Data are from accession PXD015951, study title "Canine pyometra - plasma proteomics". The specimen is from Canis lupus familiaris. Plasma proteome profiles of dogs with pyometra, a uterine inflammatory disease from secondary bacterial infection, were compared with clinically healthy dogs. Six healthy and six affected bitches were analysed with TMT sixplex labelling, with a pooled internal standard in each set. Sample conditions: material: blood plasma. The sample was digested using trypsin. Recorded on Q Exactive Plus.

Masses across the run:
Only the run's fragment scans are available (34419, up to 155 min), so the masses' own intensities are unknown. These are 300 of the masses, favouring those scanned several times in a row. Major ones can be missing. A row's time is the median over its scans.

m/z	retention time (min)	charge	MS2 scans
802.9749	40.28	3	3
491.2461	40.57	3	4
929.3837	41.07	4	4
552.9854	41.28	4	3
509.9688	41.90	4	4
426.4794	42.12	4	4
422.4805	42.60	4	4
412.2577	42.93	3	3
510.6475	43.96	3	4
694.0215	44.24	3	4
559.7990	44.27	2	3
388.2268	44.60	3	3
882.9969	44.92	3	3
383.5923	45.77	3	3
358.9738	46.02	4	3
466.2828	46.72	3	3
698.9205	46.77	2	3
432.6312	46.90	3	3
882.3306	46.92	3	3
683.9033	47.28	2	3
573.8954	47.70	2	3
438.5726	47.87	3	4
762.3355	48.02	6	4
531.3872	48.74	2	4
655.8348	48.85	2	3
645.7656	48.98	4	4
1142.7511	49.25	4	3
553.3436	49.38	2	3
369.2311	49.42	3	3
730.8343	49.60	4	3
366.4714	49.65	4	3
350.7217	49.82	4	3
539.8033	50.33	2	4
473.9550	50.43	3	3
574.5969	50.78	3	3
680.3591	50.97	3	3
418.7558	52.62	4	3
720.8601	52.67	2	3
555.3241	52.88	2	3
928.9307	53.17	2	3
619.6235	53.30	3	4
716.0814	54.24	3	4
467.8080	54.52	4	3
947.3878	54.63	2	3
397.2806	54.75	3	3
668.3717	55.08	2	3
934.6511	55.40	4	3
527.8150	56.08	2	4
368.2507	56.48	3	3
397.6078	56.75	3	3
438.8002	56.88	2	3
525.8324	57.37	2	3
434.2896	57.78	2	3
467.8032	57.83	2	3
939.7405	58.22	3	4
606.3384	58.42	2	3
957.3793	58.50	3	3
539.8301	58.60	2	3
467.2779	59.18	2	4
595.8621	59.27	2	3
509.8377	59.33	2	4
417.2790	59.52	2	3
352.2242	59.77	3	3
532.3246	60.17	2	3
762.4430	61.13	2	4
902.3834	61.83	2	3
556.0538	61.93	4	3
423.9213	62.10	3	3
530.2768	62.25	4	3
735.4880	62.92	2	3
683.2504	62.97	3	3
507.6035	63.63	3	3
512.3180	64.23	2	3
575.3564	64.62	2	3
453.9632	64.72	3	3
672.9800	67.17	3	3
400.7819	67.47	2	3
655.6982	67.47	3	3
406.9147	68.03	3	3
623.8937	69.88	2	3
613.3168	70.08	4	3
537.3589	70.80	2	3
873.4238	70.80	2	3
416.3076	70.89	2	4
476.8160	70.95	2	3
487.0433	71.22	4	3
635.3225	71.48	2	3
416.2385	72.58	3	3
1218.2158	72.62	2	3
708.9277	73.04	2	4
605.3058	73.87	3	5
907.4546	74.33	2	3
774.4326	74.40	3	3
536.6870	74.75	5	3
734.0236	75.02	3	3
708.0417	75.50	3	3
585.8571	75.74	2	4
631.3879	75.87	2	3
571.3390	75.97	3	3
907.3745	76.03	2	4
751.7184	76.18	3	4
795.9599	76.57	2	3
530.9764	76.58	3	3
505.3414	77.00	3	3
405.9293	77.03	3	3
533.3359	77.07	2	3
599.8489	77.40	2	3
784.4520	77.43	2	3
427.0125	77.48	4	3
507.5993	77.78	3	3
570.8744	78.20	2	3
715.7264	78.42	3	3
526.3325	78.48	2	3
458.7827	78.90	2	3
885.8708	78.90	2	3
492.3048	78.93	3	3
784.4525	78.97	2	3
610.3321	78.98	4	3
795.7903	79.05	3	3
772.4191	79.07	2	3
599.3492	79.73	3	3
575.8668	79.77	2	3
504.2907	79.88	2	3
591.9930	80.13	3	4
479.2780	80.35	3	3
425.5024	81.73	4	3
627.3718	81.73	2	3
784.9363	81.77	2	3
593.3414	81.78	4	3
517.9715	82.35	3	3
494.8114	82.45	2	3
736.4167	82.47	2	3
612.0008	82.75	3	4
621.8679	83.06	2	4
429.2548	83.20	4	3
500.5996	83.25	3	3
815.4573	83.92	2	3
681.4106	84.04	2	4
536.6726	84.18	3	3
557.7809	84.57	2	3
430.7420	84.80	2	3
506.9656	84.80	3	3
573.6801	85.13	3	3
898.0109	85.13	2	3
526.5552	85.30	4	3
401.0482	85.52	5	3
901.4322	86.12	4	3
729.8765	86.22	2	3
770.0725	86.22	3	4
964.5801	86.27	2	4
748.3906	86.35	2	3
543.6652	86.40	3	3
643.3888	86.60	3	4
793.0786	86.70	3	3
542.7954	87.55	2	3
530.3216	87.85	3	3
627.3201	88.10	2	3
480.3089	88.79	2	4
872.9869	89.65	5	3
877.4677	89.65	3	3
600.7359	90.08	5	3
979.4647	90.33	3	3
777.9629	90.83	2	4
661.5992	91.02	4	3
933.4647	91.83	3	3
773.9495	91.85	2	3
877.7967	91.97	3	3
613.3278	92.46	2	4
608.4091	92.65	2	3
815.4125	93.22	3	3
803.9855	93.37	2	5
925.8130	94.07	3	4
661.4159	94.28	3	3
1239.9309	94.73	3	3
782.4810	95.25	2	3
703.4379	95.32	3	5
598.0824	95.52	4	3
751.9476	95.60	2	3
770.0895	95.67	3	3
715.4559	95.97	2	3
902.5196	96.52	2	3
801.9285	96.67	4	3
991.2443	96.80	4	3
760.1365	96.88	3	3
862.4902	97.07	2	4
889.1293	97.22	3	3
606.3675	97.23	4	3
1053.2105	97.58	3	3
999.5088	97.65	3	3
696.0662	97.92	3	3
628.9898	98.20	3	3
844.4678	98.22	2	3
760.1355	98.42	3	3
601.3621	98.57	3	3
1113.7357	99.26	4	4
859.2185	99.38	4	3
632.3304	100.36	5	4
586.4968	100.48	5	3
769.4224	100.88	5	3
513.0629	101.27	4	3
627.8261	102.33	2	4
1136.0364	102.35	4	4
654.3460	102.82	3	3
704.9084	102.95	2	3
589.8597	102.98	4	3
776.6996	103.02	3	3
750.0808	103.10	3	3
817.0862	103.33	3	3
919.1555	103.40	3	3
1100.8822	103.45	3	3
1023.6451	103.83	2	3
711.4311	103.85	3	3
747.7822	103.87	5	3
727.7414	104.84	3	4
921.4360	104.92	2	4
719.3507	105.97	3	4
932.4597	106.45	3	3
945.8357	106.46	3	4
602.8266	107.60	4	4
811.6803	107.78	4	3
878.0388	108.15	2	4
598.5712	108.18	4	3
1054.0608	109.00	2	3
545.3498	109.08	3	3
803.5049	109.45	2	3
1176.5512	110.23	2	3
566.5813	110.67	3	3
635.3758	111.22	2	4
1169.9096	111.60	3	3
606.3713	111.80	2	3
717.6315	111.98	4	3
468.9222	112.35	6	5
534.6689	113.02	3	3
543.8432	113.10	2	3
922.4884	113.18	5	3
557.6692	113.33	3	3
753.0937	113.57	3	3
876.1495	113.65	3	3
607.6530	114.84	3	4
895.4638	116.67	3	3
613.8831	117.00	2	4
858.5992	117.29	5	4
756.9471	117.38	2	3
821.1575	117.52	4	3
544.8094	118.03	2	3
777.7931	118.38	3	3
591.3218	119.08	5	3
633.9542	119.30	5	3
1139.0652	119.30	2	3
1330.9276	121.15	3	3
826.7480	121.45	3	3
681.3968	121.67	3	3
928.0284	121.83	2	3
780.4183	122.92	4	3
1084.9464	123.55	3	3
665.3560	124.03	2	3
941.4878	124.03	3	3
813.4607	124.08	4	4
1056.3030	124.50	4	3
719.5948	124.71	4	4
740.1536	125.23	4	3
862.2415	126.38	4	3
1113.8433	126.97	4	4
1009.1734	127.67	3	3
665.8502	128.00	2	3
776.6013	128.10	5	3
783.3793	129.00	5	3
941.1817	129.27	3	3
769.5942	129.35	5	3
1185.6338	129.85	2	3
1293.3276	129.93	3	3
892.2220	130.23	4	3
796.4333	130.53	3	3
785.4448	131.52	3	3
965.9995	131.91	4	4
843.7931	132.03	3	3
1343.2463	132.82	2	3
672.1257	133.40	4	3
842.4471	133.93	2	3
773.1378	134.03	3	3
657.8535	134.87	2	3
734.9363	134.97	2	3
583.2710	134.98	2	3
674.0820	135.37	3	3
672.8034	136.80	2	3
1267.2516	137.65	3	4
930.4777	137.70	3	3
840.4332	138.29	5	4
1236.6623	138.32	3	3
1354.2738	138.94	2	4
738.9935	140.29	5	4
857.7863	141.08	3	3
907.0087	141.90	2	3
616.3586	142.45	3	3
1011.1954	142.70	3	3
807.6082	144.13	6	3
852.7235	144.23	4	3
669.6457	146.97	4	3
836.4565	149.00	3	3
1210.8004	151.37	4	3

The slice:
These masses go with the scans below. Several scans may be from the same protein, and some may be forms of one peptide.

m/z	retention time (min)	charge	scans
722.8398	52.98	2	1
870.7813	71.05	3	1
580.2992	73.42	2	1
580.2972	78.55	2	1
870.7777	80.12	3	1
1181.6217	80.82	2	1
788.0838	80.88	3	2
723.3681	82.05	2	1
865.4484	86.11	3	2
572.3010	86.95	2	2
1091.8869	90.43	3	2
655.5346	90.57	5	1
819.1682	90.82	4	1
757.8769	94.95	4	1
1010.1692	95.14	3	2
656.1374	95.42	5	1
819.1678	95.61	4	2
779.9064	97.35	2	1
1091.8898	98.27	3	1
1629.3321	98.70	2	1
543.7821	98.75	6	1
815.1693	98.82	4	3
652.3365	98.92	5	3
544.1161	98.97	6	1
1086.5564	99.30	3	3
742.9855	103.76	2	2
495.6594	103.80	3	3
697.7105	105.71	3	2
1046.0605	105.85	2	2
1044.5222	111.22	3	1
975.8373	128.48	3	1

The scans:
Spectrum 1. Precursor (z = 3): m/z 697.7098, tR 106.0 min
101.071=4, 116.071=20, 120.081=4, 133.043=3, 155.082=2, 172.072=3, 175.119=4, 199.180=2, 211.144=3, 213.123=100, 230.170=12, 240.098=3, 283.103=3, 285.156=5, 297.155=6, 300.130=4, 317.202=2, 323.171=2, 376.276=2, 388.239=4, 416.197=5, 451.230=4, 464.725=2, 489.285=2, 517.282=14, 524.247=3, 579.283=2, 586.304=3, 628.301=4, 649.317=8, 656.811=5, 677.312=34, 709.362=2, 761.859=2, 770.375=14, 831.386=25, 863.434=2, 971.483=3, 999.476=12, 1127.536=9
Shortlist:
- (tmt)-SAEC(cam)PGPAQQGNLLILPP (0.99)
Protein: Fetuin B (FETUB, A0A8C0SX84)
Interpreted peaks:
ion	m/z
imm. Q	101.071
y1+	116.071
imm. C(cam)	133.043
int PG	155.082
int GN	172.072
int LP	211.144
y2+	213.123
tag ion	230.170
int GNL	285.156
int PAQ	297.155
int QGN	300.130
b1+	317.202
int PGPA	323.171
b2+	388.239
int PGPAQ	451.230
a3+	489.285
b3+	517.282
a4+	649.317
b4+	677.312
b6+	831.386
a8+	971.483
b8+	999.476
b9+	1127.536

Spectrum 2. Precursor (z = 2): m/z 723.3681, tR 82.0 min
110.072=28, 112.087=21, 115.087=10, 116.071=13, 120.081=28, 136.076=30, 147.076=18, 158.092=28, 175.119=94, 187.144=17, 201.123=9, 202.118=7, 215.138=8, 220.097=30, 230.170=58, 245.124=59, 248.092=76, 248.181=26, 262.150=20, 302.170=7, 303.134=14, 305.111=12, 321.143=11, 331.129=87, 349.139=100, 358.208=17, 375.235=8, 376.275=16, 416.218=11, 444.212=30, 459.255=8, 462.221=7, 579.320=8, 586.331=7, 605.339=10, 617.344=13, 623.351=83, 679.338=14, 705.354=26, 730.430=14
Shortlist:
- (tmt)-AATGSLYTMSSQ (0.30)
- something else (0.70)
Protein: Ig-like domain-containing protein (A0A8C0Q611), if the peptide is right
Interpreted peaks:
ion	m/z
imm. Y	136.076
y1+	147.076
tag ion	230.170
y3-H2O+	303.134
y3+	321.143
b5+	617.344
b6+	730.430

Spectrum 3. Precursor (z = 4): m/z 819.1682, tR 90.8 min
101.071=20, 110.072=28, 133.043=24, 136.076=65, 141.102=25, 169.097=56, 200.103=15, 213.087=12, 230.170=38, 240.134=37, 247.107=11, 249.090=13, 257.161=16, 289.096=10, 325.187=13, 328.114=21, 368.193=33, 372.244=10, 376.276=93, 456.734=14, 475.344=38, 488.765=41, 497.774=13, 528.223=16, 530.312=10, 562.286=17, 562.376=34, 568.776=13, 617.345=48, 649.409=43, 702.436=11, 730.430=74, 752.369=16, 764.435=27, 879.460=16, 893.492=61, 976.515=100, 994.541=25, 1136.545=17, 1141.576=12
Shortlist:
- (tmt)-AATGSLYTM(ox)SSQLTLPAAQC(cam)PDDSSVK(tmt) (0.99)
Protein: Ig-like domain-containing protein (A0A8C0Q611)
Interpreted peaks:
ion	m/z
imm. Q	101.071
imm. C(cam)	133.043
imm. Y	136.076
int PA-CO	141.102
int PA	169.097
int AQ	200.103
int PD	213.087
tag ion	230.170
int PAA	240.134
int TM(ox)	249.090
int QC(cam)	289.096
int PDD	328.114
int PAAQ	368.193
b2+	372.244
y1+	376.276
y2+	475.344
y7++	488.765
int PAAQC(cam)	528.223
b4+	530.312
y3+	562.376
y8++	568.776
b5+	617.345
y4+	649.409
a6+	702.436
b6+	730.430
y12++	752.369
y5+	764.435
y6+	879.460
b7+	893.492
y7+	976.515
b8+	994.541
y8+	1136.545
b9+	1141.576

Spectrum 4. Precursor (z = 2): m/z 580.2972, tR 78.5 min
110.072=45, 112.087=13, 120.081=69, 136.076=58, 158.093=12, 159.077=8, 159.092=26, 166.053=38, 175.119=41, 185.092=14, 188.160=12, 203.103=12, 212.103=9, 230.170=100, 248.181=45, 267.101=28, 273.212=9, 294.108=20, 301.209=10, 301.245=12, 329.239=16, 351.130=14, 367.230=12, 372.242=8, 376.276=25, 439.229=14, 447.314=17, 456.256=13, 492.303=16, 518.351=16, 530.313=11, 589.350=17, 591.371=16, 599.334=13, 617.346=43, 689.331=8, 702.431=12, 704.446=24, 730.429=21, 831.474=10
Compared with scan 3, the neutral mass is about 2114.06 Da lighter. Shared peaks include that scan's b2+, b4+, b5+ and b6+.
Shortlist:
- (tmt)-AATGSLYTM(ox) (0.99)
Protein: Ig-like domain-containing protein (A0A8C0Q611)
Interpreted peaks:
ion	m/z
imm. Y	136.076
y1+	166.053
y2-CH4SO+	203.103
tag ion	230.170
y2+	267.101
a1+	273.212
b1+	301.209
b2+	372.242
b4+	530.313
a5+	589.350
b5-H2O+	599.334
b5+	617.346
a6+	702.431
b6+	730.429

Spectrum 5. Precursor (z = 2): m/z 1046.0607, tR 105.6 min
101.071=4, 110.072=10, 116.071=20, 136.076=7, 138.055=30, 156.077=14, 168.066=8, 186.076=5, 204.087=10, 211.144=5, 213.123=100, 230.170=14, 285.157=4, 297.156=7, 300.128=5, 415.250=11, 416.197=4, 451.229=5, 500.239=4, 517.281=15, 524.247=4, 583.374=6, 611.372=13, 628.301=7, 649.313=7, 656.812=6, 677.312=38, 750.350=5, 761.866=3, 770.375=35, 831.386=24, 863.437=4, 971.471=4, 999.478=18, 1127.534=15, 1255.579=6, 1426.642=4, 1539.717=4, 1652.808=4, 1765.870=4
Same neutral mass as scan 1, in a different charge state and at about the same time. The peaks in common include that scan's b3+, b4+, b6+, b8+, b9+, y1+ and y2+.
Shortlist:
- (tmt)-SAEC(cam)PGPAQQGNLLILPP (0.99)
Protein: Fetuin B (FETUB, A0A8C0SX84)
Interpreted peaks:
ion	m/z
imm. Q	101.071
y1+	116.071
int LP	211.144
y2+	213.123
tag ion	230.170
int GNL	285.157
int PAQ	297.156
int QGN	300.128
int PGPAQ	451.229
b3+	517.281
a4+	649.313
b4+	677.312
b6+	831.386
b8+	999.478
b9+	1127.534
b10+	1255.579
b12+	1426.642
b14+	1652.808

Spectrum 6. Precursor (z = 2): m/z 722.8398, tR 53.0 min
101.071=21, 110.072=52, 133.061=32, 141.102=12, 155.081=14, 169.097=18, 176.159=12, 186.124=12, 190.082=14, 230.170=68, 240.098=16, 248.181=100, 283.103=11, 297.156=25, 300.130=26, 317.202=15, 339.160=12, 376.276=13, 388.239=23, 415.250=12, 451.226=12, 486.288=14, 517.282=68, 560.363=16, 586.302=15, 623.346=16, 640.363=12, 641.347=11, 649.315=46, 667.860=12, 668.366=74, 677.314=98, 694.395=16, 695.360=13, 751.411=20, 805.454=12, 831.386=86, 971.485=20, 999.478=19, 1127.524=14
Relative to scan 5, this peptide measures about 646.44 Da lighter. Shared peaks include scan 5's b3+, b4+, b6+ and b8+.
Shortlist:
- (tmt)-SAEC(cam)PGPAQQGN (0.99)
Protein: Fetuin B (FETUB, A0A8C0SX84)
Interpreted peaks:
ion	m/z
imm. Q	101.071
y1+	133.061
y2+	190.082
tag ion	230.170
int PAQ	297.156
y3-H2O+	300.130
b1+	317.202
b2+	388.239
int PGPAQ	451.226
b3+	517.282
a4+	649.315
b4+	677.314
b6+	831.386
a8+	971.485
b8+	999.478

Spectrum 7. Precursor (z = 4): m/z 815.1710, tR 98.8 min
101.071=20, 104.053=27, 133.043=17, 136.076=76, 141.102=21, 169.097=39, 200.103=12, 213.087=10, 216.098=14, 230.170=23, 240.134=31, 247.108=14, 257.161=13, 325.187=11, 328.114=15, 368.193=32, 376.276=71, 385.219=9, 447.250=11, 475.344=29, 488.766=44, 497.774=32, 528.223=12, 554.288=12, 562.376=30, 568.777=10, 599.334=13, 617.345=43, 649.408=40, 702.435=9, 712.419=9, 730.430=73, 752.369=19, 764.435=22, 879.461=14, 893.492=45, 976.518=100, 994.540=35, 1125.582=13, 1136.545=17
Against scan 3, the neutral mass is about 15.99 Da lighter. Recurring here: scan 3's y4+, y5+, y6+, y7+, y7++, y8+, y8++ and y12++. Moved by the same mass: scan 3's b9+ to 1125.582.
Shortlist:
- (tmt)-AATGSLYTMSSQLTLPAAQC(cam)PDDSSVK(tmt) (0.99)
Protein: Ig-like domain-containing protein (A0A8C0Q611)
Interpreted peaks:
ion	m/z
imm. Q	101.071
imm. M	104.053
imm. C(cam)	133.043
imm. Y	136.076
int PA-CO	141.102
int PA	169.097
int AQ	200.103
int PD	213.087
int SQ	216.098
tag ion	230.170
int PAA	240.134
int PDD	328.114
int PAAQ	368.193
y1+	376.276
y2+	475.344
y7++	488.766
int PAAQC(cam)	528.223
y3+	562.376
y8++	568.777
b5-H2O+	599.334
b5+	617.345
y4+	649.408
a6+	702.435
b6-H2O+	712.419
b6+	730.430
y12++	752.369
y5+	764.435
y6+	879.461
b7+	893.492
y7+	976.518
b8+	994.540
b9+	1125.582
y8+	1136.545

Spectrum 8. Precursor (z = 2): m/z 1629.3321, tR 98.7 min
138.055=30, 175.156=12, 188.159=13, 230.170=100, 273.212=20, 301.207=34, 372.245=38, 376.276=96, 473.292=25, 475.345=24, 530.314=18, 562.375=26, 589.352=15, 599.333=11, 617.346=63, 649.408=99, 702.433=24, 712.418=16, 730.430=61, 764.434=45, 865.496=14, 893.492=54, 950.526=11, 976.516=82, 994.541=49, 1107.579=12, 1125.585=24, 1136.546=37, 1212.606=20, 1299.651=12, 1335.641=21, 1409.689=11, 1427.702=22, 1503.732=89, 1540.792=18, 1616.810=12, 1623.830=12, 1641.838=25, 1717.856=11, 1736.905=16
The same neutral mass as scan 7, at another charge and at about the same time. Recurring here: scan 7's b9+, y1+, y2+, y3+, y4+, y5+, y7+ and y8+.
Shortlist:
- (tmt)-AATGSLYTMSSQLTLPAAQC(cam)PDDSSVK(tmt) (0.99)
Protein: Ig-like domain-containing protein (A0A8C0Q611)
Interpreted peaks:
ion	m/z
tag ion	230.170
a1+	273.212
b1+	301.207
b2+	372.245
y1+	376.276
b3+	473.292
y2+	475.345
b4+	530.314
y3+	562.375
a5+	589.352
b5-H2O+	599.333
b5+	617.346
y4+	649.408
a6+	702.433
b6-H2O+	712.418
b6+	730.430
y5+	764.434
a7+	865.496
b7+	893.492
y7+	976.516
b8+	994.541
b9-H2O+	1107.579
b9+	1125.585
y8+	1136.546
b10+	1212.606
b11+	1299.651
y10+	1335.641
b12-H2O+	1409.689
b12+	1427.702
y12+	1503.732
b13+	1540.792
y13+	1616.810
b14-H2O+	1623.830
b14+	1641.838
y14+	1717.856
b15-H2O+	1736.905

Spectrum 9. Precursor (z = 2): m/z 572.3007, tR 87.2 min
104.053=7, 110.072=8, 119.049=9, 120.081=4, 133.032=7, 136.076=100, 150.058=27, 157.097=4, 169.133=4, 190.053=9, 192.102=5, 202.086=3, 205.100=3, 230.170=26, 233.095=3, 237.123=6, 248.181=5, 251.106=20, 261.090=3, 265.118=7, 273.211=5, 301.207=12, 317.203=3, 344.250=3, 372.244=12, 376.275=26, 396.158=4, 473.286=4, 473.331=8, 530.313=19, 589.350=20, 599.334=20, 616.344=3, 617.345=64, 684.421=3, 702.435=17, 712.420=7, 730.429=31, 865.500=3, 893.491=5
Against scan 4, the neutral mass is about 15.99 Da lighter. Recurring here: that scan's b1+, b2+, b4+, b5+ and b6+. Moved by the same mass: scan 4's y1+ to 150.058, y2+ to 251.106.
Shortlist:
- (tmt)-AATGSLYTM (0.99)
Protein: Ig-like domain-containing protein (A0A8C0Q611)
Interpreted peaks:
ion	m/z
imm. M	104.053
imm. Y	136.076
y1+	150.058
tag ion	230.170
y2-H2O+	233.095
int YT-CO	237.123
y2+	251.106
int YT	265.118
a1+	273.211
b1+	301.207
a2+	344.250
b2+	372.244
y3-H2O+	396.158
b4+	530.313
a5+	589.350
b5-H2O+	599.334
b5+	617.345
a6+	702.435
b6-H2O+	712.420
b6+	730.429
a7+	865.500
b7+	893.491

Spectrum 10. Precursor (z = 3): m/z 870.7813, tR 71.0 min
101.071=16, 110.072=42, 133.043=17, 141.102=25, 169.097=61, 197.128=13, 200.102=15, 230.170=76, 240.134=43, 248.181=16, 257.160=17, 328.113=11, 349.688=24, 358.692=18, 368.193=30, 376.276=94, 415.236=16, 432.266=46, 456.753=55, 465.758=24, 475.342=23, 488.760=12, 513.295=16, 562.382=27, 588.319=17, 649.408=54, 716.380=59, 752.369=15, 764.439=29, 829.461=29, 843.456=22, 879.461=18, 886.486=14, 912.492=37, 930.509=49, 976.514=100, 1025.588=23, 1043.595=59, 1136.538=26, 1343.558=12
Against scan 3, this peptide measures about 663.32 Da lighter. Recurring here: scan 3's y3+, y4+, y5+, y6+, y7+, y7++, y8+ and y12++.
Shortlist:
- (tmt)-TM(ox)SSQLTLPAAQC(cam)PDDSSVK(tmt) (0.90)
Protein: Ig-like domain-containing protein (A0A8C0Q611)
Interpreted peaks:
ion	m/z
imm. Q	101.071
imm. C(cam)	133.043
tag ion	230.170
int PAA	240.134
int PDD	328.113
int PAAQ	368.193
y1+	376.276
y2+	475.342
y7++	488.760
y3+	562.382
b4-CH4SO+	588.319
y4+	649.408
b5-CH4SO+	716.380
y12++	752.369
y5+	764.439
b6-CH4SO+	829.461
y6+	879.461
b7-CH4SO+	930.509
y7+	976.514
b8-CH4SO+	1043.595
y8+	1136.538

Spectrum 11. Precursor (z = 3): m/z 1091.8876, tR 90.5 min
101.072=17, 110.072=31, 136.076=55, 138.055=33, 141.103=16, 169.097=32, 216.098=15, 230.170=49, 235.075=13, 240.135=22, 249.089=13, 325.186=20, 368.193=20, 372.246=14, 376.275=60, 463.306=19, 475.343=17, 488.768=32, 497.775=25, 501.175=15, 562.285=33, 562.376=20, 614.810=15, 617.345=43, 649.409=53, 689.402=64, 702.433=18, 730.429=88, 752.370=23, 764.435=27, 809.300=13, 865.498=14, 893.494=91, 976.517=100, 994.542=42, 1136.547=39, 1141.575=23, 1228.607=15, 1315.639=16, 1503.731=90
Same neutral mass as scan 3, at another charge and at about the same time. Shared peaks include scan 3's y1+, y2+, y3+, y4+, y5+, y7+, y8+ and y12++.
Shortlist:
- (tmt)-AATGSLYTM(ox)SSQLTLPAAQC(cam)PDDSSVK(tmt) (0.99)
Protein: Ig-like domain-containing protein (A0A8C0Q611)
Interpreted peaks:
ion	m/z
imm. Q	101.072
imm. Y	136.076
int PA-CO	141.103
int PA	169.097
int SQ	216.098
tag ion	230.170
int M(ox)S	235.075
int PAA	240.135
int TM(ox)	249.089
int PAAQ	368.193
b2+	372.246
y1+	376.275
y2+	475.343
int QC(cam)PD	501.175
y3+	562.376
b5+	617.345
y4+	649.409
a6+	702.433
b6+	730.429
y12++	752.370
y5+	764.435
a7+	865.498
b7+	893.494
y7+	976.517
b8+	994.542
y8+	1136.547
b9+	1141.575
b10+	1228.607
b11+	1315.639
y12+	1503.731

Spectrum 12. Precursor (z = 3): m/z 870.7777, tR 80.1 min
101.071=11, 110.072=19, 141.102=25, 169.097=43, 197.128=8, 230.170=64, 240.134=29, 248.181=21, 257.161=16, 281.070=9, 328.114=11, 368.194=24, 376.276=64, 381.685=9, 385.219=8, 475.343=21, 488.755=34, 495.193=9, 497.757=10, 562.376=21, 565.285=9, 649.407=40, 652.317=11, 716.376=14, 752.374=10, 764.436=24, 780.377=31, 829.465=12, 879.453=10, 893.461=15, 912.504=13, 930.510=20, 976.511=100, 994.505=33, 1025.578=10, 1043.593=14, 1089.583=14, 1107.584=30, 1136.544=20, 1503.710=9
Same precursor as scan 10, but 9 min later. Recurring here: scan 10's y3+, y4+, y5+, y6+, y7+, y7++, y8+ and y12++.
Shortlist:
- (tmt)-TM(ox)SSQLTLPAAQC(cam)PDDSSVK(tmt) (0.99)
Protein: Ig-like domain-containing protein (A0A8C0Q611)
Interpreted peaks:
ion	m/z
imm. Q	101.071
int PA-CO	141.102
int PA	169.097
tag ion	230.170
int PAA	240.134
int PDD	328.114
int PAAQ	368.194
y1+	376.276
y2+	475.343
y7++	488.755
y3+	562.376
b3+	565.285
y4+	649.407
b4+	652.317
b5-CH4SO+	716.376
y12++	752.374
y5+	764.436
b5+	780.377
b6-CH4SO+	829.465
y6+	879.453
b6+	893.461
b7-CH4SO+	930.510
y7+	976.511
b7+	994.505
b8-CH4SO+	1043.593
b8-H2O+	1089.583
b8+	1107.584
y8+	1136.544
y12+	1503.710

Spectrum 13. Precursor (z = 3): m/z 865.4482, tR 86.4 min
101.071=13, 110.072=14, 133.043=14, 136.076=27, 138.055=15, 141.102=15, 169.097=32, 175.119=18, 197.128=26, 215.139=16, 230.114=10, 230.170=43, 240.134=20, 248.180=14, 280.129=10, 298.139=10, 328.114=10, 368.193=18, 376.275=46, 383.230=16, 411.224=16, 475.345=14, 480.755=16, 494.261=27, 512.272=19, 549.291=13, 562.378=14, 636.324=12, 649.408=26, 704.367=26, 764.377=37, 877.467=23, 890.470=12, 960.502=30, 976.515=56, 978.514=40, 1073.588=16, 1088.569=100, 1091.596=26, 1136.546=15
Against scan 12, the neutral mass is about 15.99 Da lighter. Shared peaks include that scan's y1+, y2+, y3+, y4+, y7+ and y8+. Shifted by that mass: that scan's b3+ to 549.291, b4+ to 636.324, b5+ to 764.377, b6+ to 877.467, b7+ to 978.514.
Shortlist:
- (tmt)-TMSSQLTLPAAQC(cam)PDDSSVK(tmt) (0.99)
Protein: Ig-like domain-containing protein (A0A8C0Q611)
Interpreted peaks:
ion	m/z
imm. Q	101.071
imm. C(cam)	133.043
tag ion	230.170
int PAA	240.134
int PDD	328.114
int PAAQ	368.193
y1+	376.275
int TLPA	383.230
y2+	475.345
b3+	549.291
y3+	562.378
b4+	636.324
y4+	649.408
b5+	764.377
b6+	877.467
b7-H2O+	960.502
y7+	976.515
b7+	978.514
b8-H2O+	1073.588
b8+	1091.596
y8+	1136.546

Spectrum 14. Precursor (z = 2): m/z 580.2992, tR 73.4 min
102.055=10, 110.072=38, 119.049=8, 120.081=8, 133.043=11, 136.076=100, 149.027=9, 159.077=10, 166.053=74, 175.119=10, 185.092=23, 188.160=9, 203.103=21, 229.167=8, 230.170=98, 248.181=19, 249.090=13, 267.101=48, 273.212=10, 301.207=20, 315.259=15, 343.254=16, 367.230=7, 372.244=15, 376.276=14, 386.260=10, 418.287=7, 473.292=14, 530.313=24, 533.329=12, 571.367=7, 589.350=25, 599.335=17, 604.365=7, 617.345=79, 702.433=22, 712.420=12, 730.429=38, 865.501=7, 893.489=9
The same precursor as scan 4, but 5 min earlier. Recurring here: scan 4's b1+, b2+, b4+, b5+, b6+, y1+ and y2+.
Shortlist:
- (tmt)-AATGSLYTM(ox) (0.99)
Protein: Ig-like domain-containing protein (A0A8C0Q611)
Interpreted peaks:
ion	m/z
y1-CH4SO+	102.055
imm. Y	136.076
int TG	159.077
y1+	166.053
y2-CH4SO+	203.103
tag ion	230.170
y2-H2O+	249.090
y2+	267.101
a1+	273.212
b1+	301.207
b2+	372.244
b3+	473.292
b4+	530.313
a5+	589.350
b5-H2O+	599.335
b5+	617.345
a6+	702.433
b6-H2O+	712.420
b6+	730.429
a7+	865.501
b7+	893.489

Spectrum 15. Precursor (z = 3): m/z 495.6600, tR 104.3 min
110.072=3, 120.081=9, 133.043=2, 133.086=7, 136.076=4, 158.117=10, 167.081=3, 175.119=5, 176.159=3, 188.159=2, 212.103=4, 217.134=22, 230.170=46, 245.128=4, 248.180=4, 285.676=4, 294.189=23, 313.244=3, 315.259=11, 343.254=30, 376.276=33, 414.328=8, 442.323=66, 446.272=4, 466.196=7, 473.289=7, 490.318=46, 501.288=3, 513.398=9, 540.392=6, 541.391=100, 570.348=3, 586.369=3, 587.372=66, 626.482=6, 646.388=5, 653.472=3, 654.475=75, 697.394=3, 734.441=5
Shortlist:
- (tmt)-LVVLPFPNK(tmt) (0.99)
Protein: Fetuin B (FETUB, A0A8C0SX84)
Interpreted peaks:
ion	m/z
imm. F	120.081
int PN	212.103
int PF-CO	217.134
tag ion	230.170
int PF	245.128
y3-NH3++	285.676
y3++	294.189
a1+	315.259
b1+	343.254
y1+	376.276
a2+	414.328
b2+	442.323
y2-NH3+	473.289
y2+	490.318
a3+	513.398
b3+	541.391
y3-NH3+	570.348
y3+	587.372
a4+	626.482
b4+	654.475
y4+	734.441

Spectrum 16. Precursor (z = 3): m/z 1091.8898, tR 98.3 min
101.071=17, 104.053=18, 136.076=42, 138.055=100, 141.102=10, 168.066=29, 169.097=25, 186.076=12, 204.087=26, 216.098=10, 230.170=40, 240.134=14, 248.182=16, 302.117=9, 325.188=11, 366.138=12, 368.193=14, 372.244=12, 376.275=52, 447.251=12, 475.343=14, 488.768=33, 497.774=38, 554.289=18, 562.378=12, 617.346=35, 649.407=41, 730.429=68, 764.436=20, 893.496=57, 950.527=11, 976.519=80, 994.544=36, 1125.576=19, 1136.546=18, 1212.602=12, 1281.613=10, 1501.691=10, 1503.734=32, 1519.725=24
The same neutral mass as scan 3, in a different charge state, but 7 min later. Shared peaks include scan 3's y1+, y2+, y3+, y4+, y5+, y7+, y7++ and y8+.
Shortlist:
- (tmt)-AATGSLYTM(ox)SSQLTLPAAQC(cam)PDDSSVK(tmt) (0.65)
- (tmt)-AATGSLYTMSSQLTLP(ox)AAQC(cam)PDDSSVK(tmt) (0.30)
The fragments leave the site open.
Protein: Ig-like domain-containing protein (A0A8C0Q611)
Interpreted peaks (top candidate):
ion	m/z
imm. Q	101.071
imm. M	104.053
imm. Y	136.076
int PA-CO	141.102
int PA	169.097
int SQ	216.098
tag ion	230.170
int PAA	240.134
int PAAQ	368.193
b2+	372.244
y1+	376.275
y2+	475.343
y7++	488.768
y3+	562.378
b5+	617.346
y4+	649.407
b6+	730.429
y5+	764.436
b7+	893.496
y7+	976.519
b8+	994.544
y8+	1136.546
y12+	1503.734

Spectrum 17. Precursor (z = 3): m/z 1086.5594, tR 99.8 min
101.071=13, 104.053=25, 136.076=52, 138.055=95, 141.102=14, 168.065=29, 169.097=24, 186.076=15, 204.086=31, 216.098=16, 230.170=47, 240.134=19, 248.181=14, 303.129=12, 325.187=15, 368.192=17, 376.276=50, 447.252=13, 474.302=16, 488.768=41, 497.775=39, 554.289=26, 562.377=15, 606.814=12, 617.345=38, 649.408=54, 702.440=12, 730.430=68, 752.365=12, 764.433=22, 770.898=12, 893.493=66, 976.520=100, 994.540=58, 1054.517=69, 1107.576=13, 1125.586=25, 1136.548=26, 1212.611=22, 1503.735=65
The same neutral mass as scan 7, in a different charge state. Recurring here: scan 7's y1+, y3+, y4+, y5+, y7+, y7++, y8+ and y12++.
Shortlist:
- (tmt)-AATGSLYTMSSQLTLPAAQC(cam)PDDSSVK(tmt) (0.99)
Protein: Ig-like domain-containing protein (A0A8C0Q611)
Interpreted peaks:
ion	m/z
imm. Q	101.071
imm. M	104.053
imm. Y	136.076
int PA-CO	141.102
int PA	169.097
int SQ	216.098
tag ion	230.170
int PAA	240.134
int SSQ	303.129
int PAAQ	368.192
y1+	376.276
y7++	488.768
y3+	562.377
b5+	617.345
y4+	649.408
a6+	702.440
b6+	730.430
y12++	752.365
y5+	764.433
b7+	893.493
y7+	976.520
b8+	994.540
b9-H2O+	1107.576
b9+	1125.586
y8+	1136.548
b10+	1212.611
y12+	1503.735

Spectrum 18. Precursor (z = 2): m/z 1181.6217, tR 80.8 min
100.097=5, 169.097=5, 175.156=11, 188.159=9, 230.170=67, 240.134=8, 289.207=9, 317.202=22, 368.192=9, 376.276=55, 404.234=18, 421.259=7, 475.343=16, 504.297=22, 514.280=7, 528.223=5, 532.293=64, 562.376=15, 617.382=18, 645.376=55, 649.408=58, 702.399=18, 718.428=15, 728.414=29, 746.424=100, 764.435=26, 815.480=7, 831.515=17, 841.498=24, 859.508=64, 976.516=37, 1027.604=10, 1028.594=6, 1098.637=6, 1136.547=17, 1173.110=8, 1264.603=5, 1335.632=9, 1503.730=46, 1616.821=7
Compared with scan 13, this peptide measures about 232.09 Da lighter. The peaks in common include that scan's y1+, y2+, y3+, y4+, y7+ and y8+. Moved by the same mass: that scan's b3+ to 317.202 (b1+ here), b4+ to 404.234 (b2+ here), b5+ to 532.293 (b3+ here), b6+ to 645.376 (b4+ here), b7+ to 746.424 (b5+ here).
Shortlist:
- (tmt)-SSQLTLPAAQC(cam)PDDSSVK(tmt) (0.99)
Protein: Ig-like domain-containing protein (A0A8C0Q611)
Interpreted peaks:
ion	m/z
int PA	169.097
tag ion	230.170
int PAA	240.134
a1+	289.207
b1+	317.202
int PAAQ	368.192
y1+	376.276
b2+	404.234
y2+	475.343
a3+	504.297
b3-H2O+	514.280
int PAAQC(cam)	528.223
b3+	532.293
y3+	562.376
a4+	617.382
b4+	645.376
y4+	649.408
a5+	718.428
b5-H2O+	728.414
b5+	746.424
y5+	764.435
a6+	831.515
b6-H2O+	841.498
b6+	859.508
y7+	976.516
b8+	1027.604
b9+	1098.637
y8+	1136.547
precursor-NH3++	1173.110
y9+	1264.603
y10+	1335.632
y12+	1503.730
y13+	1616.821

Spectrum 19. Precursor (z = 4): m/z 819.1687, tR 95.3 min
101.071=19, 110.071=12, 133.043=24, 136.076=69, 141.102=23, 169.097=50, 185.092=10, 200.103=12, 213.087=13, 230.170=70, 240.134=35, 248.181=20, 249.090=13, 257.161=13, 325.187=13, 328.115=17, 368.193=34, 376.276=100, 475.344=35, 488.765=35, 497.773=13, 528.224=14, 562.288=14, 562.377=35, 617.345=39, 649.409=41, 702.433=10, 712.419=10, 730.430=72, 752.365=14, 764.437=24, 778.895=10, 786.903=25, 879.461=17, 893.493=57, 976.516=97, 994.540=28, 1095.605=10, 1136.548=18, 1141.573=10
Same precursor as scan 3, but 5 min later. Shared peaks include that scan's y3+, y4+, y5+, y6+, y7+, y7++, y8+ and y12++.
Shortlist:
- (tmt)-AATGSLYTM(ox)SSQLTLPAAQC(cam)PDDSSVK(tmt) (0.99)
Protein: Ig-like domain-containing protein (A0A8C0Q611)
Interpreted peaks:
ion	m/z
imm. Q	101.071
imm. C(cam)	133.043
imm. Y	136.076
int PA-CO	141.102
int PA	169.097
int PD-CO	185.092
int AQ	200.103
int PD	213.087
tag ion	230.170
int PAA	240.134
int TM(ox)	249.090
int PDD	328.115
int PAAQ	368.193
y1+	376.276
y2+	475.344
y7++	488.765
int PAAQC(cam)	528.224
y3+	562.377
b5+	617.345
y4+	649.409
a6+	702.433
b6-H2O+	712.419
b6+	730.430
y12++	752.365
y5+	764.437
y6+	879.461
b7+	893.493
y7+	976.516
b8+	994.540
y8+	1136.548
b9+	1141.573

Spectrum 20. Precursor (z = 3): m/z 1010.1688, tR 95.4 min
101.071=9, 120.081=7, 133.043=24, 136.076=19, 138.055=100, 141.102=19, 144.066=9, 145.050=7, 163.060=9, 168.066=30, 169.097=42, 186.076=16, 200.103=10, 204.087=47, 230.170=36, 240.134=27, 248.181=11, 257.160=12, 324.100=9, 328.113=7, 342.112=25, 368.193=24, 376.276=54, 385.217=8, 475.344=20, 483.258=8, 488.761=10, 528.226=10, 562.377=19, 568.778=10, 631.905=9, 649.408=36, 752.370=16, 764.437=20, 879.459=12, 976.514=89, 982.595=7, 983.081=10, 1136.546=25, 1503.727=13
Relative to scan 8, the neutral mass is about 229.17 Da lighter. Recurring here: scan 8's y1+, y2+, y3+, y4+, y5+, y7+, y8+ and y12+.
Shortlist:
- AATGSLYTMSSQLTLPAAQC(cam)PDDSSVK(tmt) (0.90)
Protein: Ig-like domain-containing protein (A0A8C0Q611)
Interpreted peaks:
ion	m/z
imm. Q	101.071
imm. C(cam)	133.043
imm. Y	136.076
tag ion	230.170
int PAA	240.134
int PDD	328.113
int PAAQ	368.193
y1+	376.276
y2+	475.344
b6-H2O+	483.258
y7++	488.761
int PAAQC(cam)	528.226
y3+	562.377
y8++	568.778
y4+	649.408
y12++	752.370
y5+	764.437
y6+	879.459
y7+	976.514
y8+	1136.546
y12+	1503.727

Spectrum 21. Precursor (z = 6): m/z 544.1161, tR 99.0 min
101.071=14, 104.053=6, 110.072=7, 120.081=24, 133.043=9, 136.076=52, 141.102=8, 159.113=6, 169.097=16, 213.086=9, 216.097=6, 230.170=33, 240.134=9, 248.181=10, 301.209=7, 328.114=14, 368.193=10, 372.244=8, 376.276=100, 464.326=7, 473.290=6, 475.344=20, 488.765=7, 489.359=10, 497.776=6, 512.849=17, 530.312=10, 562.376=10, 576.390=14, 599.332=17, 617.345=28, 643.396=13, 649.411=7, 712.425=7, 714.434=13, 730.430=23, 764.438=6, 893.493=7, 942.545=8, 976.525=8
Shortlist:
- (tmt)-AATGSLYTMSSQLTLPAAQC(cam)PDDSSVK(tmt) as its M+2 isotope (0.98)
Protein: Ig-like domain-containing protein (A0A8C0Q611)
Interpreted peaks:
ion	m/z
imm. Q	101.071
imm. M	104.053
imm. C(cam)	133.043
imm. Y	136.076
int PA-CO	141.102
int PA	169.097
int PD	213.086
int SQ	216.097
tag ion	230.170
int PAA	240.134
b1+	301.209
int PDD	328.114
int PAAQ	368.193
b2+	372.244
y1+	376.276
b3+	473.290
y2+	475.344
y7++	488.765
b4+	530.312
y3+	562.376
b5-H2O+	599.332
b5+	617.345
y4+	649.411
b6-H2O+	712.425
b6+	730.430
y5+	764.438
b7+	893.493
y7+	976.525

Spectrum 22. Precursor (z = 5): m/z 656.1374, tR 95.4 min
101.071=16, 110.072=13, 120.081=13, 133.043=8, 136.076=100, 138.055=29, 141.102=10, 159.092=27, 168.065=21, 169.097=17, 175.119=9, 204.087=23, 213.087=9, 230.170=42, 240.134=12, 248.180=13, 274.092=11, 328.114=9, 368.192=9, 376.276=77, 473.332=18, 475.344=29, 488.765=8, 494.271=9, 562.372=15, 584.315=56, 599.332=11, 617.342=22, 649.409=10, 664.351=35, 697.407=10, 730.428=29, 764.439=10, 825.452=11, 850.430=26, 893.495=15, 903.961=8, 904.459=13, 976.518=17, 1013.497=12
Shortlist:
- (tmt)-AATGSLYTM(ox)SSQLTLPAAQC(cam)PDDSSVK(tmt) as its M+3 isotope (0.80)
- (tmt)-AATGSLYTMSSQLTLP(ox)AAQC(cam)PDDSSVK(tmt) as its M+3 isotope (0.10)
The fragments leave the site open.
Protein: Ig-like domain-containing protein (A0A8C0Q611)
Interpreted peaks (top candidate):
ion	m/z
imm. Q	101.071
imm. C(cam)	133.043
imm. Y	136.076
int PA-CO	141.102
int PA	169.097
int PD	213.087
tag ion	230.170
int PAA	240.134
int PDD	328.114
int PAAQ	368.192
y1+	376.276
y2+	475.344
y7++	488.765
y3+	562.372
b5-H2O+	599.332
b5+	617.342
y4+	649.409
b6+	730.428
y5+	764.439
y14-H2O++	850.430
b7+	893.495
y7+	976.518

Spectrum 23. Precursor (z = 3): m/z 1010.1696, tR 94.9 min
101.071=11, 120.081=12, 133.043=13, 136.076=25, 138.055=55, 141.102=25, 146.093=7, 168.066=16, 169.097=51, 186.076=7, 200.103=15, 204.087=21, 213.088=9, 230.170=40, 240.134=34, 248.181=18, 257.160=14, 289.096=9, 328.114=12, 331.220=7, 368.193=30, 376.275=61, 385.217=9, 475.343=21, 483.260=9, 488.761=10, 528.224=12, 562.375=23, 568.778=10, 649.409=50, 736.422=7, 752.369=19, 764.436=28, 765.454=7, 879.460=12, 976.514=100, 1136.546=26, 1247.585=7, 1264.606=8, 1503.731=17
Same precursor as scan 20. Recurring here: scan 20's y5+, y6+, y7+, y7++, y8+, y8++, y12+ and y12++.
Shortlist:
- AATGSLYTMSSQLTLPAAQC(cam)PDDSSVK(tmt) (0.90)
Protein: Ig-like domain-containing protein (A0A8C0Q611)
Interpreted peaks:
ion	m/z
imm. Q	101.071
imm. C(cam)	133.043
imm. Y	136.076
int PA-CO	141.102
int PA	169.097
int AQ	200.103
int PD	213.088
tag ion	230.170
int PAA	240.134
int QC(cam)	289.096
int PDD	328.114
int PAAQ	368.193
y1+	376.275
y2+	475.343
b6-H2O+	483.260
y7++	488.761
int PAAQC(cam)	528.224
y3+	562.375
y8++	568.778
y4+	649.409
y12++	752.369
y5+	764.436
y6+	879.460
y7+	976.514
y8+	1136.546
y9-NH3+	1247.585
y9+	1264.606
y12+	1503.731

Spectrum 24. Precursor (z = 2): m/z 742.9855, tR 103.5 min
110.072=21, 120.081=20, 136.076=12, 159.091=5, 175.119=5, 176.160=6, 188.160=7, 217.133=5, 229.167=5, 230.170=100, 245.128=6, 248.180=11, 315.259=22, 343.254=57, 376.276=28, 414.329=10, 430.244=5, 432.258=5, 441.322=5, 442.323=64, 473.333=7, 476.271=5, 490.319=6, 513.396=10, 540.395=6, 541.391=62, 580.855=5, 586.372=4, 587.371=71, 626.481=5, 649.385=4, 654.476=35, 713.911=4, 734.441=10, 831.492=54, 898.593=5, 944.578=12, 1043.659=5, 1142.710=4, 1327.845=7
Same neutral mass as scan 15, in a different charge state. Recurring here: that scan's b1+, b2+, b3+, b4+, y1+, y2+, y3+ and y4+.
Shortlist:
- (tmt)-LVVLPFPNK(tmt) (0.99)
Protein: Fetuin B (FETUB, A0A8C0SX84)
Interpreted peaks:
ion	m/z
imm. F	120.081
int PF-CO	217.133
tag ion	230.170
int PF	245.128
a1+	315.259
b1+	343.254
y1+	376.276
a2+	414.329
b2+	442.323
y2+	490.319
a3+	513.396
b3+	541.391
y3+	587.371
a4+	626.481
b4+	654.476
y4+	734.441
y5+	831.492
b6+	898.593
y6+	944.578
y8+	1142.710

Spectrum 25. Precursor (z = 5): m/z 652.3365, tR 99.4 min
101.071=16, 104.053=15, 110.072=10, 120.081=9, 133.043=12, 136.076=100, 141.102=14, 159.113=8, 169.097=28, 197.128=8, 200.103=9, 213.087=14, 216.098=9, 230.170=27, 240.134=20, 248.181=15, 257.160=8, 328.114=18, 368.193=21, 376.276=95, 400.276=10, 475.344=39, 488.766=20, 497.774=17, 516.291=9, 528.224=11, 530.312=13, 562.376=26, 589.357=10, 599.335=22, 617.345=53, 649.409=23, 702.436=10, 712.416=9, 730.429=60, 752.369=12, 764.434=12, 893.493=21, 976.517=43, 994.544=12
Same neutral mass as scan 8, at another charge. Recurring here: scan 8's b7+, b8+, y1+, y2+, y3+, y4+, y5+ and y7+.
Shortlist:
- (tmt)-AATGSLYTMSSQLTLPAAQC(cam)PDDSSVK(tmt) (0.90)
Protein: Ig-like domain-containing protein (A0A8C0Q611)
Interpreted peaks:
ion	m/z
imm. Q	101.071
imm. M	104.053
imm. C(cam)	133.043
imm. Y	136.076
int PA-CO	141.102
int PA	169.097
int AQ	200.103
int PD	213.087
int SQ	216.098
tag ion	230.170
int PAA	240.134
int PDD	328.114
int PAAQ	368.193
y1+	376.276
y2+	475.344
y7++	488.766
int PAAQC(cam)	528.224
b4+	530.312
y3+	562.376
b5-H2O+	599.335
b5+	617.345
y4+	649.409
a6+	702.436
b6-H2O+	712.416
b6+	730.429
y12++	752.369
y5+	764.434
b7+	893.493
y7+	976.517
b8+	994.544

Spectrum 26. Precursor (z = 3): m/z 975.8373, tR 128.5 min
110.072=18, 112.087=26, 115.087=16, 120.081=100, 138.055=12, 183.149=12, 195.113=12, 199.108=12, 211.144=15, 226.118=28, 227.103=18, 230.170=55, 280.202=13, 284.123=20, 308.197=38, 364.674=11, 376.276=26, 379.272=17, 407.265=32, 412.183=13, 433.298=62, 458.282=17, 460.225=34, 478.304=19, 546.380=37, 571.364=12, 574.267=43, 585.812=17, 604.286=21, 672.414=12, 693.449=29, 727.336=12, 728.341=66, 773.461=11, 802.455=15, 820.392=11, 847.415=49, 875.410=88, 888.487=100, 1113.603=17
Shortlist:
- (tmt)-LDLTTDPQGESLDVSFLFLGPM(ox)ER (0.90)
Protein: Fetuin B (FETUB, A0A8C0SX84)
Interpreted peaks:
ion	m/z
imm. R-NH3	112.087
imm. F	120.081
tag ion	230.170
int PQGE	412.183
b2+	458.282
b3+	571.364
b4+	672.414
b5+	773.461
y7-H2O+	847.415
b6+	888.487
b8+	1113.603

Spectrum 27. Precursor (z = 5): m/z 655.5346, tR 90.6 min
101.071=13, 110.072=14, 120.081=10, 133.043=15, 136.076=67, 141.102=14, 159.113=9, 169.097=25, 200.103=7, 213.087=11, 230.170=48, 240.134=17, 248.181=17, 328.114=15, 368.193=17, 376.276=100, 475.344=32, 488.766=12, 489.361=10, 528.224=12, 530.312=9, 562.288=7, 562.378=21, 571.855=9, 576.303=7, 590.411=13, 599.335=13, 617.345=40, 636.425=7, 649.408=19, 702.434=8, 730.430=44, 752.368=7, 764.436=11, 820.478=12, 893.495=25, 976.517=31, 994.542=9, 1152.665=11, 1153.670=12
The same neutral mass as scan 11, in a different charge state and at about the same time. The peaks in common include that scan's b8+, y1+, y2+, y3+, y4+, y5+, y7+ and y12++.
Shortlist:
- (tmt)-AATGSLYTM(ox)SSQLTLPAAQC(cam)PDDSSVK(tmt) (0.90)
Protein: Ig-like domain-containing protein (A0A8C0Q611)
Interpreted peaks:
ion	m/z
imm. Q	101.071
imm. C(cam)	133.043
imm. Y	136.076
int PA-CO	141.102
int PA	169.097
int AQ	200.103
int PD	213.087
tag ion	230.170
int PAA	240.134
int PDD	328.114
int PAAQ	368.193
y1+	376.276
y2+	475.344
y7++	488.766
int PAAQC(cam)	528.224
b4+	530.312
y3+	562.378
b5-H2O+	599.335
b5+	617.345
y4+	649.408
a6+	702.434
b6+	730.430
y12++	752.368
y5+	764.436
b7+	893.495
y7+	976.517
b8+	994.542

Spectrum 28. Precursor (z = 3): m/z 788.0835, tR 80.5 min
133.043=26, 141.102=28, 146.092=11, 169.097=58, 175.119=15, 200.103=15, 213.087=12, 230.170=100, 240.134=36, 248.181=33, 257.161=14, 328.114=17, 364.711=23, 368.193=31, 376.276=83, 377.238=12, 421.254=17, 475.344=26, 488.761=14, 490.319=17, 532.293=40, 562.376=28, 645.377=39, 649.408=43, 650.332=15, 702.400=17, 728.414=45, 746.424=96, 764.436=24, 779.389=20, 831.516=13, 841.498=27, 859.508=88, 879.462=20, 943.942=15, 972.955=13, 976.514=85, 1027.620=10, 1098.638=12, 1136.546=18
The same neutral mass as scan 18, at another charge and at about the same time. Shared peaks include that scan's b9+, y1+, y2+, y3+, y4+, y5+, y7+ and y8+.
Shortlist:
- (tmt)-SSQLTLPAAQC(cam)PDDSSVK(tmt) (0.99)
Protein: Ig-like domain-containing protein (A0A8C0Q611)
Interpreted peaks:
ion	m/z
imm. C(cam)	133.043
int PA-CO	141.102
int PA	169.097
int AQ	200.103
int PD	213.087
tag ion	230.170
int PAA	240.134
int PDD	328.114
int PAAQ	368.193
y1+	376.276
y2+	475.344
y7++	488.761
b3+	532.293
y3+	562.376
b4+	645.377
y4+	649.408
b5-H2O+	728.414
b5+	746.424
y5+	764.436
a6+	831.516
b6-H2O+	841.498
b6+	859.508
y6+	879.462
y7+	976.514
b9+	1098.638
y8+	1136.546

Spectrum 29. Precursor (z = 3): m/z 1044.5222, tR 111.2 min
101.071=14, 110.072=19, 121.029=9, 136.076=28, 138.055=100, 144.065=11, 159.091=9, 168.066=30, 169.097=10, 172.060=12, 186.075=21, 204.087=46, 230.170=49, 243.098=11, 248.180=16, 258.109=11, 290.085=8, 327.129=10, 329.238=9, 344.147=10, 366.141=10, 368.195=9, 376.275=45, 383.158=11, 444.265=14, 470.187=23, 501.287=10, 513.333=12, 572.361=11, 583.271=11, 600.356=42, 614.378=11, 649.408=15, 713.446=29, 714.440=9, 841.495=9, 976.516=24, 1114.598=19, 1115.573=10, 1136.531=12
Compared with scan 27, the neutral mass is about 142.09 Da lighter. Recurring here: scan 27's y1+, y4+ and y7+.
Shortlist:
- (tmt)-TGSLYTM(ox)SSQLTLPAAQC(cam)PDDSSVK(tmt) (0.55)
- something else (0.45)
Protein: Ig-like domain-containing protein (A0A8C0Q611), if the peptide is right
Interpreted peaks:
ion	m/z
imm. Q	101.071
imm. Y	136.076
tag ion	230.170
y1+	376.275
y4+	649.408
y7+	976.516
y8+	1136.531

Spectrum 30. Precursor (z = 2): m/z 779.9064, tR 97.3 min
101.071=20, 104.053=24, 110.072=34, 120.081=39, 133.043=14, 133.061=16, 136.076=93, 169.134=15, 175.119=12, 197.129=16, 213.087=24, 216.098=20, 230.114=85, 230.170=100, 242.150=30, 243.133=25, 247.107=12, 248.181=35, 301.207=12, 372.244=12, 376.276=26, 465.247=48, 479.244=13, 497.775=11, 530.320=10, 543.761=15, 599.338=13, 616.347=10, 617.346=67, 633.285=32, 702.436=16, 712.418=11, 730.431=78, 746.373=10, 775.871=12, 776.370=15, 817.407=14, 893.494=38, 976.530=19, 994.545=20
Relative to scan 9, the neutral mass is about 415.21 Da heavier. The peaks in common include scan 9's b1+, b2+, b4+, b5+, b6+ and b7+.
Shortlist:
- (tmt)-AATGSLYTMSSQL (0.99)
Protein: Ig-like domain-containing protein (A0A8C0Q611)
Interpreted peaks:
ion	m/z
imm. Q	101.071
imm. M	104.053
imm. Y	136.076
int ATG	230.114
tag ion	230.170
y2-H2O+	242.150
y2-NH3+	243.133
b1+	301.207
b2+	372.244
b4+	530.320
b5-H2O+	599.338
b5+	617.346
a6+	702.436
b6-H2O+	712.418
b6+	730.431
b7+	893.494
b8-H2O+	976.530
b8+	994.545

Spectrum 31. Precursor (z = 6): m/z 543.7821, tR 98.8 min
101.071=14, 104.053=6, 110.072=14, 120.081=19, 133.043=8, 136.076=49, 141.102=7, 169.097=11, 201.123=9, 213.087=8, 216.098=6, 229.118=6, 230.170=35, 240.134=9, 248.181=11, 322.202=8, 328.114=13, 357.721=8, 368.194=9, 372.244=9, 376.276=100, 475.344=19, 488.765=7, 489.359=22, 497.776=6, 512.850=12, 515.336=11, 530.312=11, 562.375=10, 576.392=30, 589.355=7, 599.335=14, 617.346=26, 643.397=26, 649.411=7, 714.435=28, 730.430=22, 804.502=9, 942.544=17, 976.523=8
The same neutral mass as scan 8, at another charge and at about the same time. Shared peaks include scan 8's b4+, b5+, b6+, y1+, y2+, y3+, y4+ and y7+.
Shortlist:
- (tmt)-AATGSLYTMSSQLTLPAAQC(cam)PDDSSVK(tmt) (0.90)
Protein: Ig-like domain-containing protein (A0A8C0Q611)
Interpreted peaks:
ion	m/z
imm. Q	101.071
imm. M	104.053
imm. C(cam)	133.043
imm. Y	136.076
int PA-CO	141.102
int PA	169.097
int SL	201.123
int PD	213.087
int SQ	216.098
tag ion	230.170
int PAA	240.134
int PDD	328.114
int PAAQ	368.194
b2+	372.244
y1+	376.276
y2+	475.344
y7++	488.765
b4+	530.312
y3+	562.375
a5+	589.355
b5-H2O+	599.335
b5+	617.346
y4+	649.411
b6+	730.430
y7+	976.523
Looks chimeric with: (tmt)-LTAQALDLSLK(tmt)/3 at m/z 544.34, with y2+ 489.359, b3+ 515.336, y3+ 576.392, b4+ 643.397, b5+ 714.435, y5+ 804.502, b7+ 942.544

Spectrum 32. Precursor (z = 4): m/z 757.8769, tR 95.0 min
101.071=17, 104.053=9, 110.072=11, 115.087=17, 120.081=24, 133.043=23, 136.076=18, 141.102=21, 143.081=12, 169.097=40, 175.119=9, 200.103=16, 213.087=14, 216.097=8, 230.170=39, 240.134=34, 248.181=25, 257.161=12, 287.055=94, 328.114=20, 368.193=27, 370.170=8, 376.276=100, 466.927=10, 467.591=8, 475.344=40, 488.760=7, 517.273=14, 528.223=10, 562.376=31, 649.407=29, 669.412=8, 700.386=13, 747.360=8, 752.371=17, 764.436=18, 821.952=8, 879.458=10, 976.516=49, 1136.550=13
Same neutral mass as scan 20, in a different charge state and at about the same time. Shared peaks include that scan's y3+, y4+, y5+, y6+, y7+, y7++, y8+ and y12++.
Shortlist:
- AATGSLYTMSSQLTLPAAQC(cam)PDDSSVK(tmt) (0.90)
Protein: Ig-like domain-containing protein (A0A8C0Q611)
Interpreted peaks:
ion	m/z
imm. Q	101.071
imm. M	104.053
a2+	115.087
imm. C(cam)	133.043
imm. Y	136.076
int PA-CO	141.102
b2+	143.081
int PA	169.097
int AQ	200.103
int PD	213.087
int SQ	216.097
tag ion	230.170
int PAA	240.134
int PDD	328.114
int PAAQ	368.193
b5-H2O+	370.170
y1+	376.276
y2+	475.344
y7++	488.760
int PAAQC(cam)	528.223
y3+	562.376
y4+	649.407
b8-H2O+	747.360
y12++	752.371
y5+	764.436
y6+	879.458
y7+	976.516
y8+	1136.550

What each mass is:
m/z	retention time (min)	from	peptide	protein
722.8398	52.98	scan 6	(tmt)-SAEC(cam)PGPAQQGN	FETUB
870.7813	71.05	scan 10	(tmt)-TM(ox)SSQLTLPAAQC(cam)PDDSSVK(tmt)	Ig-like domain-containing protein (A0A8C0Q611)
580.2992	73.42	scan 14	(tmt)-AATGSLYTM(ox)	Ig-like domain-containing protein (A0A8C0Q611)
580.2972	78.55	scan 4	(tmt)-AATGSLYTM(ox)	Ig-like domain-containing protein (A0A8C0Q611)
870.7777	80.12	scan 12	(tmt)-TM(ox)SSQLTLPAAQC(cam)PDDSSVK(tmt)	Ig-like domain-containing protein (A0A8C0Q611)
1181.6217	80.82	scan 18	(tmt)-SSQLTLPAAQC(cam)PDDSSVK(tmt)	Ig-like domain-containing protein (A0A8C0Q611)
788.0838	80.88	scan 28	(tmt)-SSQLTLPAAQC(cam)PDDSSVK(tmt)	Ig-like domain-containing protein (A0A8C0Q611)
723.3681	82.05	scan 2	(tmt)-AATGSLYTMSSQ (only a guess)	Ig-like domain-containing protein (A0A8C0Q611), if the peptide is right
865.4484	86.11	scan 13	(tmt)-TMSSQLTLPAAQC(cam)PDDSSVK(tmt)	Ig-like domain-containing protein (A0A8C0Q611)
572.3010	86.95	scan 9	(tmt)-AATGSLYTM	Ig-like domain-containing protein (A0A8C0Q611)
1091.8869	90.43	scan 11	(tmt)-AATGSLYTM(ox)SSQLTLPAAQC(cam)PDDSSVK(tmt)	Ig-like domain-containing protein (A0A8C0Q611)
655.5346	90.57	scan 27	(tmt)-AATGSLYTM(ox)SSQLTLPAAQC(cam)PDDSSVK(tmt)	Ig-like domain-containing protein (A0A8C0Q611)
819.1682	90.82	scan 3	(tmt)-AATGSLYTM(ox)SSQLTLPAAQC(cam)PDDSSVK(tmt)	Ig-like domain-containing protein (A0A8C0Q611)
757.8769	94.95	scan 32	AATGSLYTMSSQLTLPAAQC(cam)PDDSSVK(tmt)	Ig-like domain-containing protein (A0A8C0Q611)
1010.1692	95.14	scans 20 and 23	AATGSLYTMSSQLTLPAAQC(cam)PDDSSVK(tmt)	Ig-like domain-containing protein (A0A8C0Q611)
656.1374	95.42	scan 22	(tmt)-AATGSLYTM(ox)SSQLTLPAAQC(cam)PDDSSVK(tmt) as its M+3 isotope (site uncertain)	Ig-like domain-containing protein (A0A8C0Q611)
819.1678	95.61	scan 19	(tmt)-AATGSLYTM(ox)SSQLTLPAAQC(cam)PDDSSVK(tmt)	Ig-like domain-containing protein (A0A8C0Q611)
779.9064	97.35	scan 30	(tmt)-AATGSLYTMSSQL	Ig-like domain-containing protein (A0A8C0Q611)
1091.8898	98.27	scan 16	(tmt)-AATGSLYTM(ox)SSQLTLPAAQC(cam)PDDSSVK(tmt) (site uncertain)	Ig-like domain-containing protein (A0A8C0Q611)
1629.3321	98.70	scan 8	(tmt)-AATGSLYTMSSQLTLPAAQC(cam)PDDSSVK(tmt)	Ig-like domain-containing protein (A0A8C0Q611)
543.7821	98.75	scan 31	(tmt)-AATGSLYTMSSQLTLPAAQC(cam)PDDSSVK(tmt)	Ig-like domain-containing protein (A0A8C0Q611)
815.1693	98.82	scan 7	(tmt)-AATGSLYTMSSQLTLPAAQC(cam)PDDSSVK(tmt)	Ig-like domain-containing protein (A0A8C0Q611)
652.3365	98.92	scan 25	(tmt)-AATGSLYTMSSQLTLPAAQC(cam)PDDSSVK(tmt)	Ig-like domain-containing protein (A0A8C0Q611)
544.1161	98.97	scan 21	(tmt)-AATGSLYTMSSQLTLPAAQC(cam)PDDSSVK(tmt) as its M+2 isotope	Ig-like domain-containing protein (A0A8C0Q611)
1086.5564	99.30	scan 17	(tmt)-AATGSLYTMSSQLTLPAAQC(cam)PDDSSVK(tmt)	Ig-like domain-containing protein (A0A8C0Q611)
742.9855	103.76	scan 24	(tmt)-LVVLPFPNK(tmt)	FETUB
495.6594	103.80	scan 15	(tmt)-LVVLPFPNK(tmt)	FETUB
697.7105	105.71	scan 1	(tmt)-SAEC(cam)PGPAQQGNLLILPP	FETUB
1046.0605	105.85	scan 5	(tmt)-SAEC(cam)PGPAQQGNLLILPP	FETUB
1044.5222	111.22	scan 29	(tmt)-TGSLYTM(ox)SSQLTLPAAQC(cam)PDDSSVK(tmt) (uncertain)	Ig-like domain-containing protein (A0A8C0Q611), if the peptide is right
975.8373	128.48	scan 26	(tmt)-LDLTTDPQGESLDVSFLFLGPM(ox)ER	FETUB

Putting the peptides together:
- Scans 1, 5, 6, 15, 24 and 26: 4 peptides of Fetuin B (FETUB, A0A8C0SX84). These scans cover residues 331-354, 356-364 and 368-385 of its 385 residues.
- Scans 3, 4, 7, 8, 9, 10, 11, 12, 13, 14, 16, 17, 18, 19, 20, 21, 22, 23, 25, 27, 28, 30, 31 and 32: 5 peptides of Ig-like domain-containing protein (A0A8C0Q611). These scans cover residues 166-192 of its 452 residues. Scans 2 and 29 may belong here too.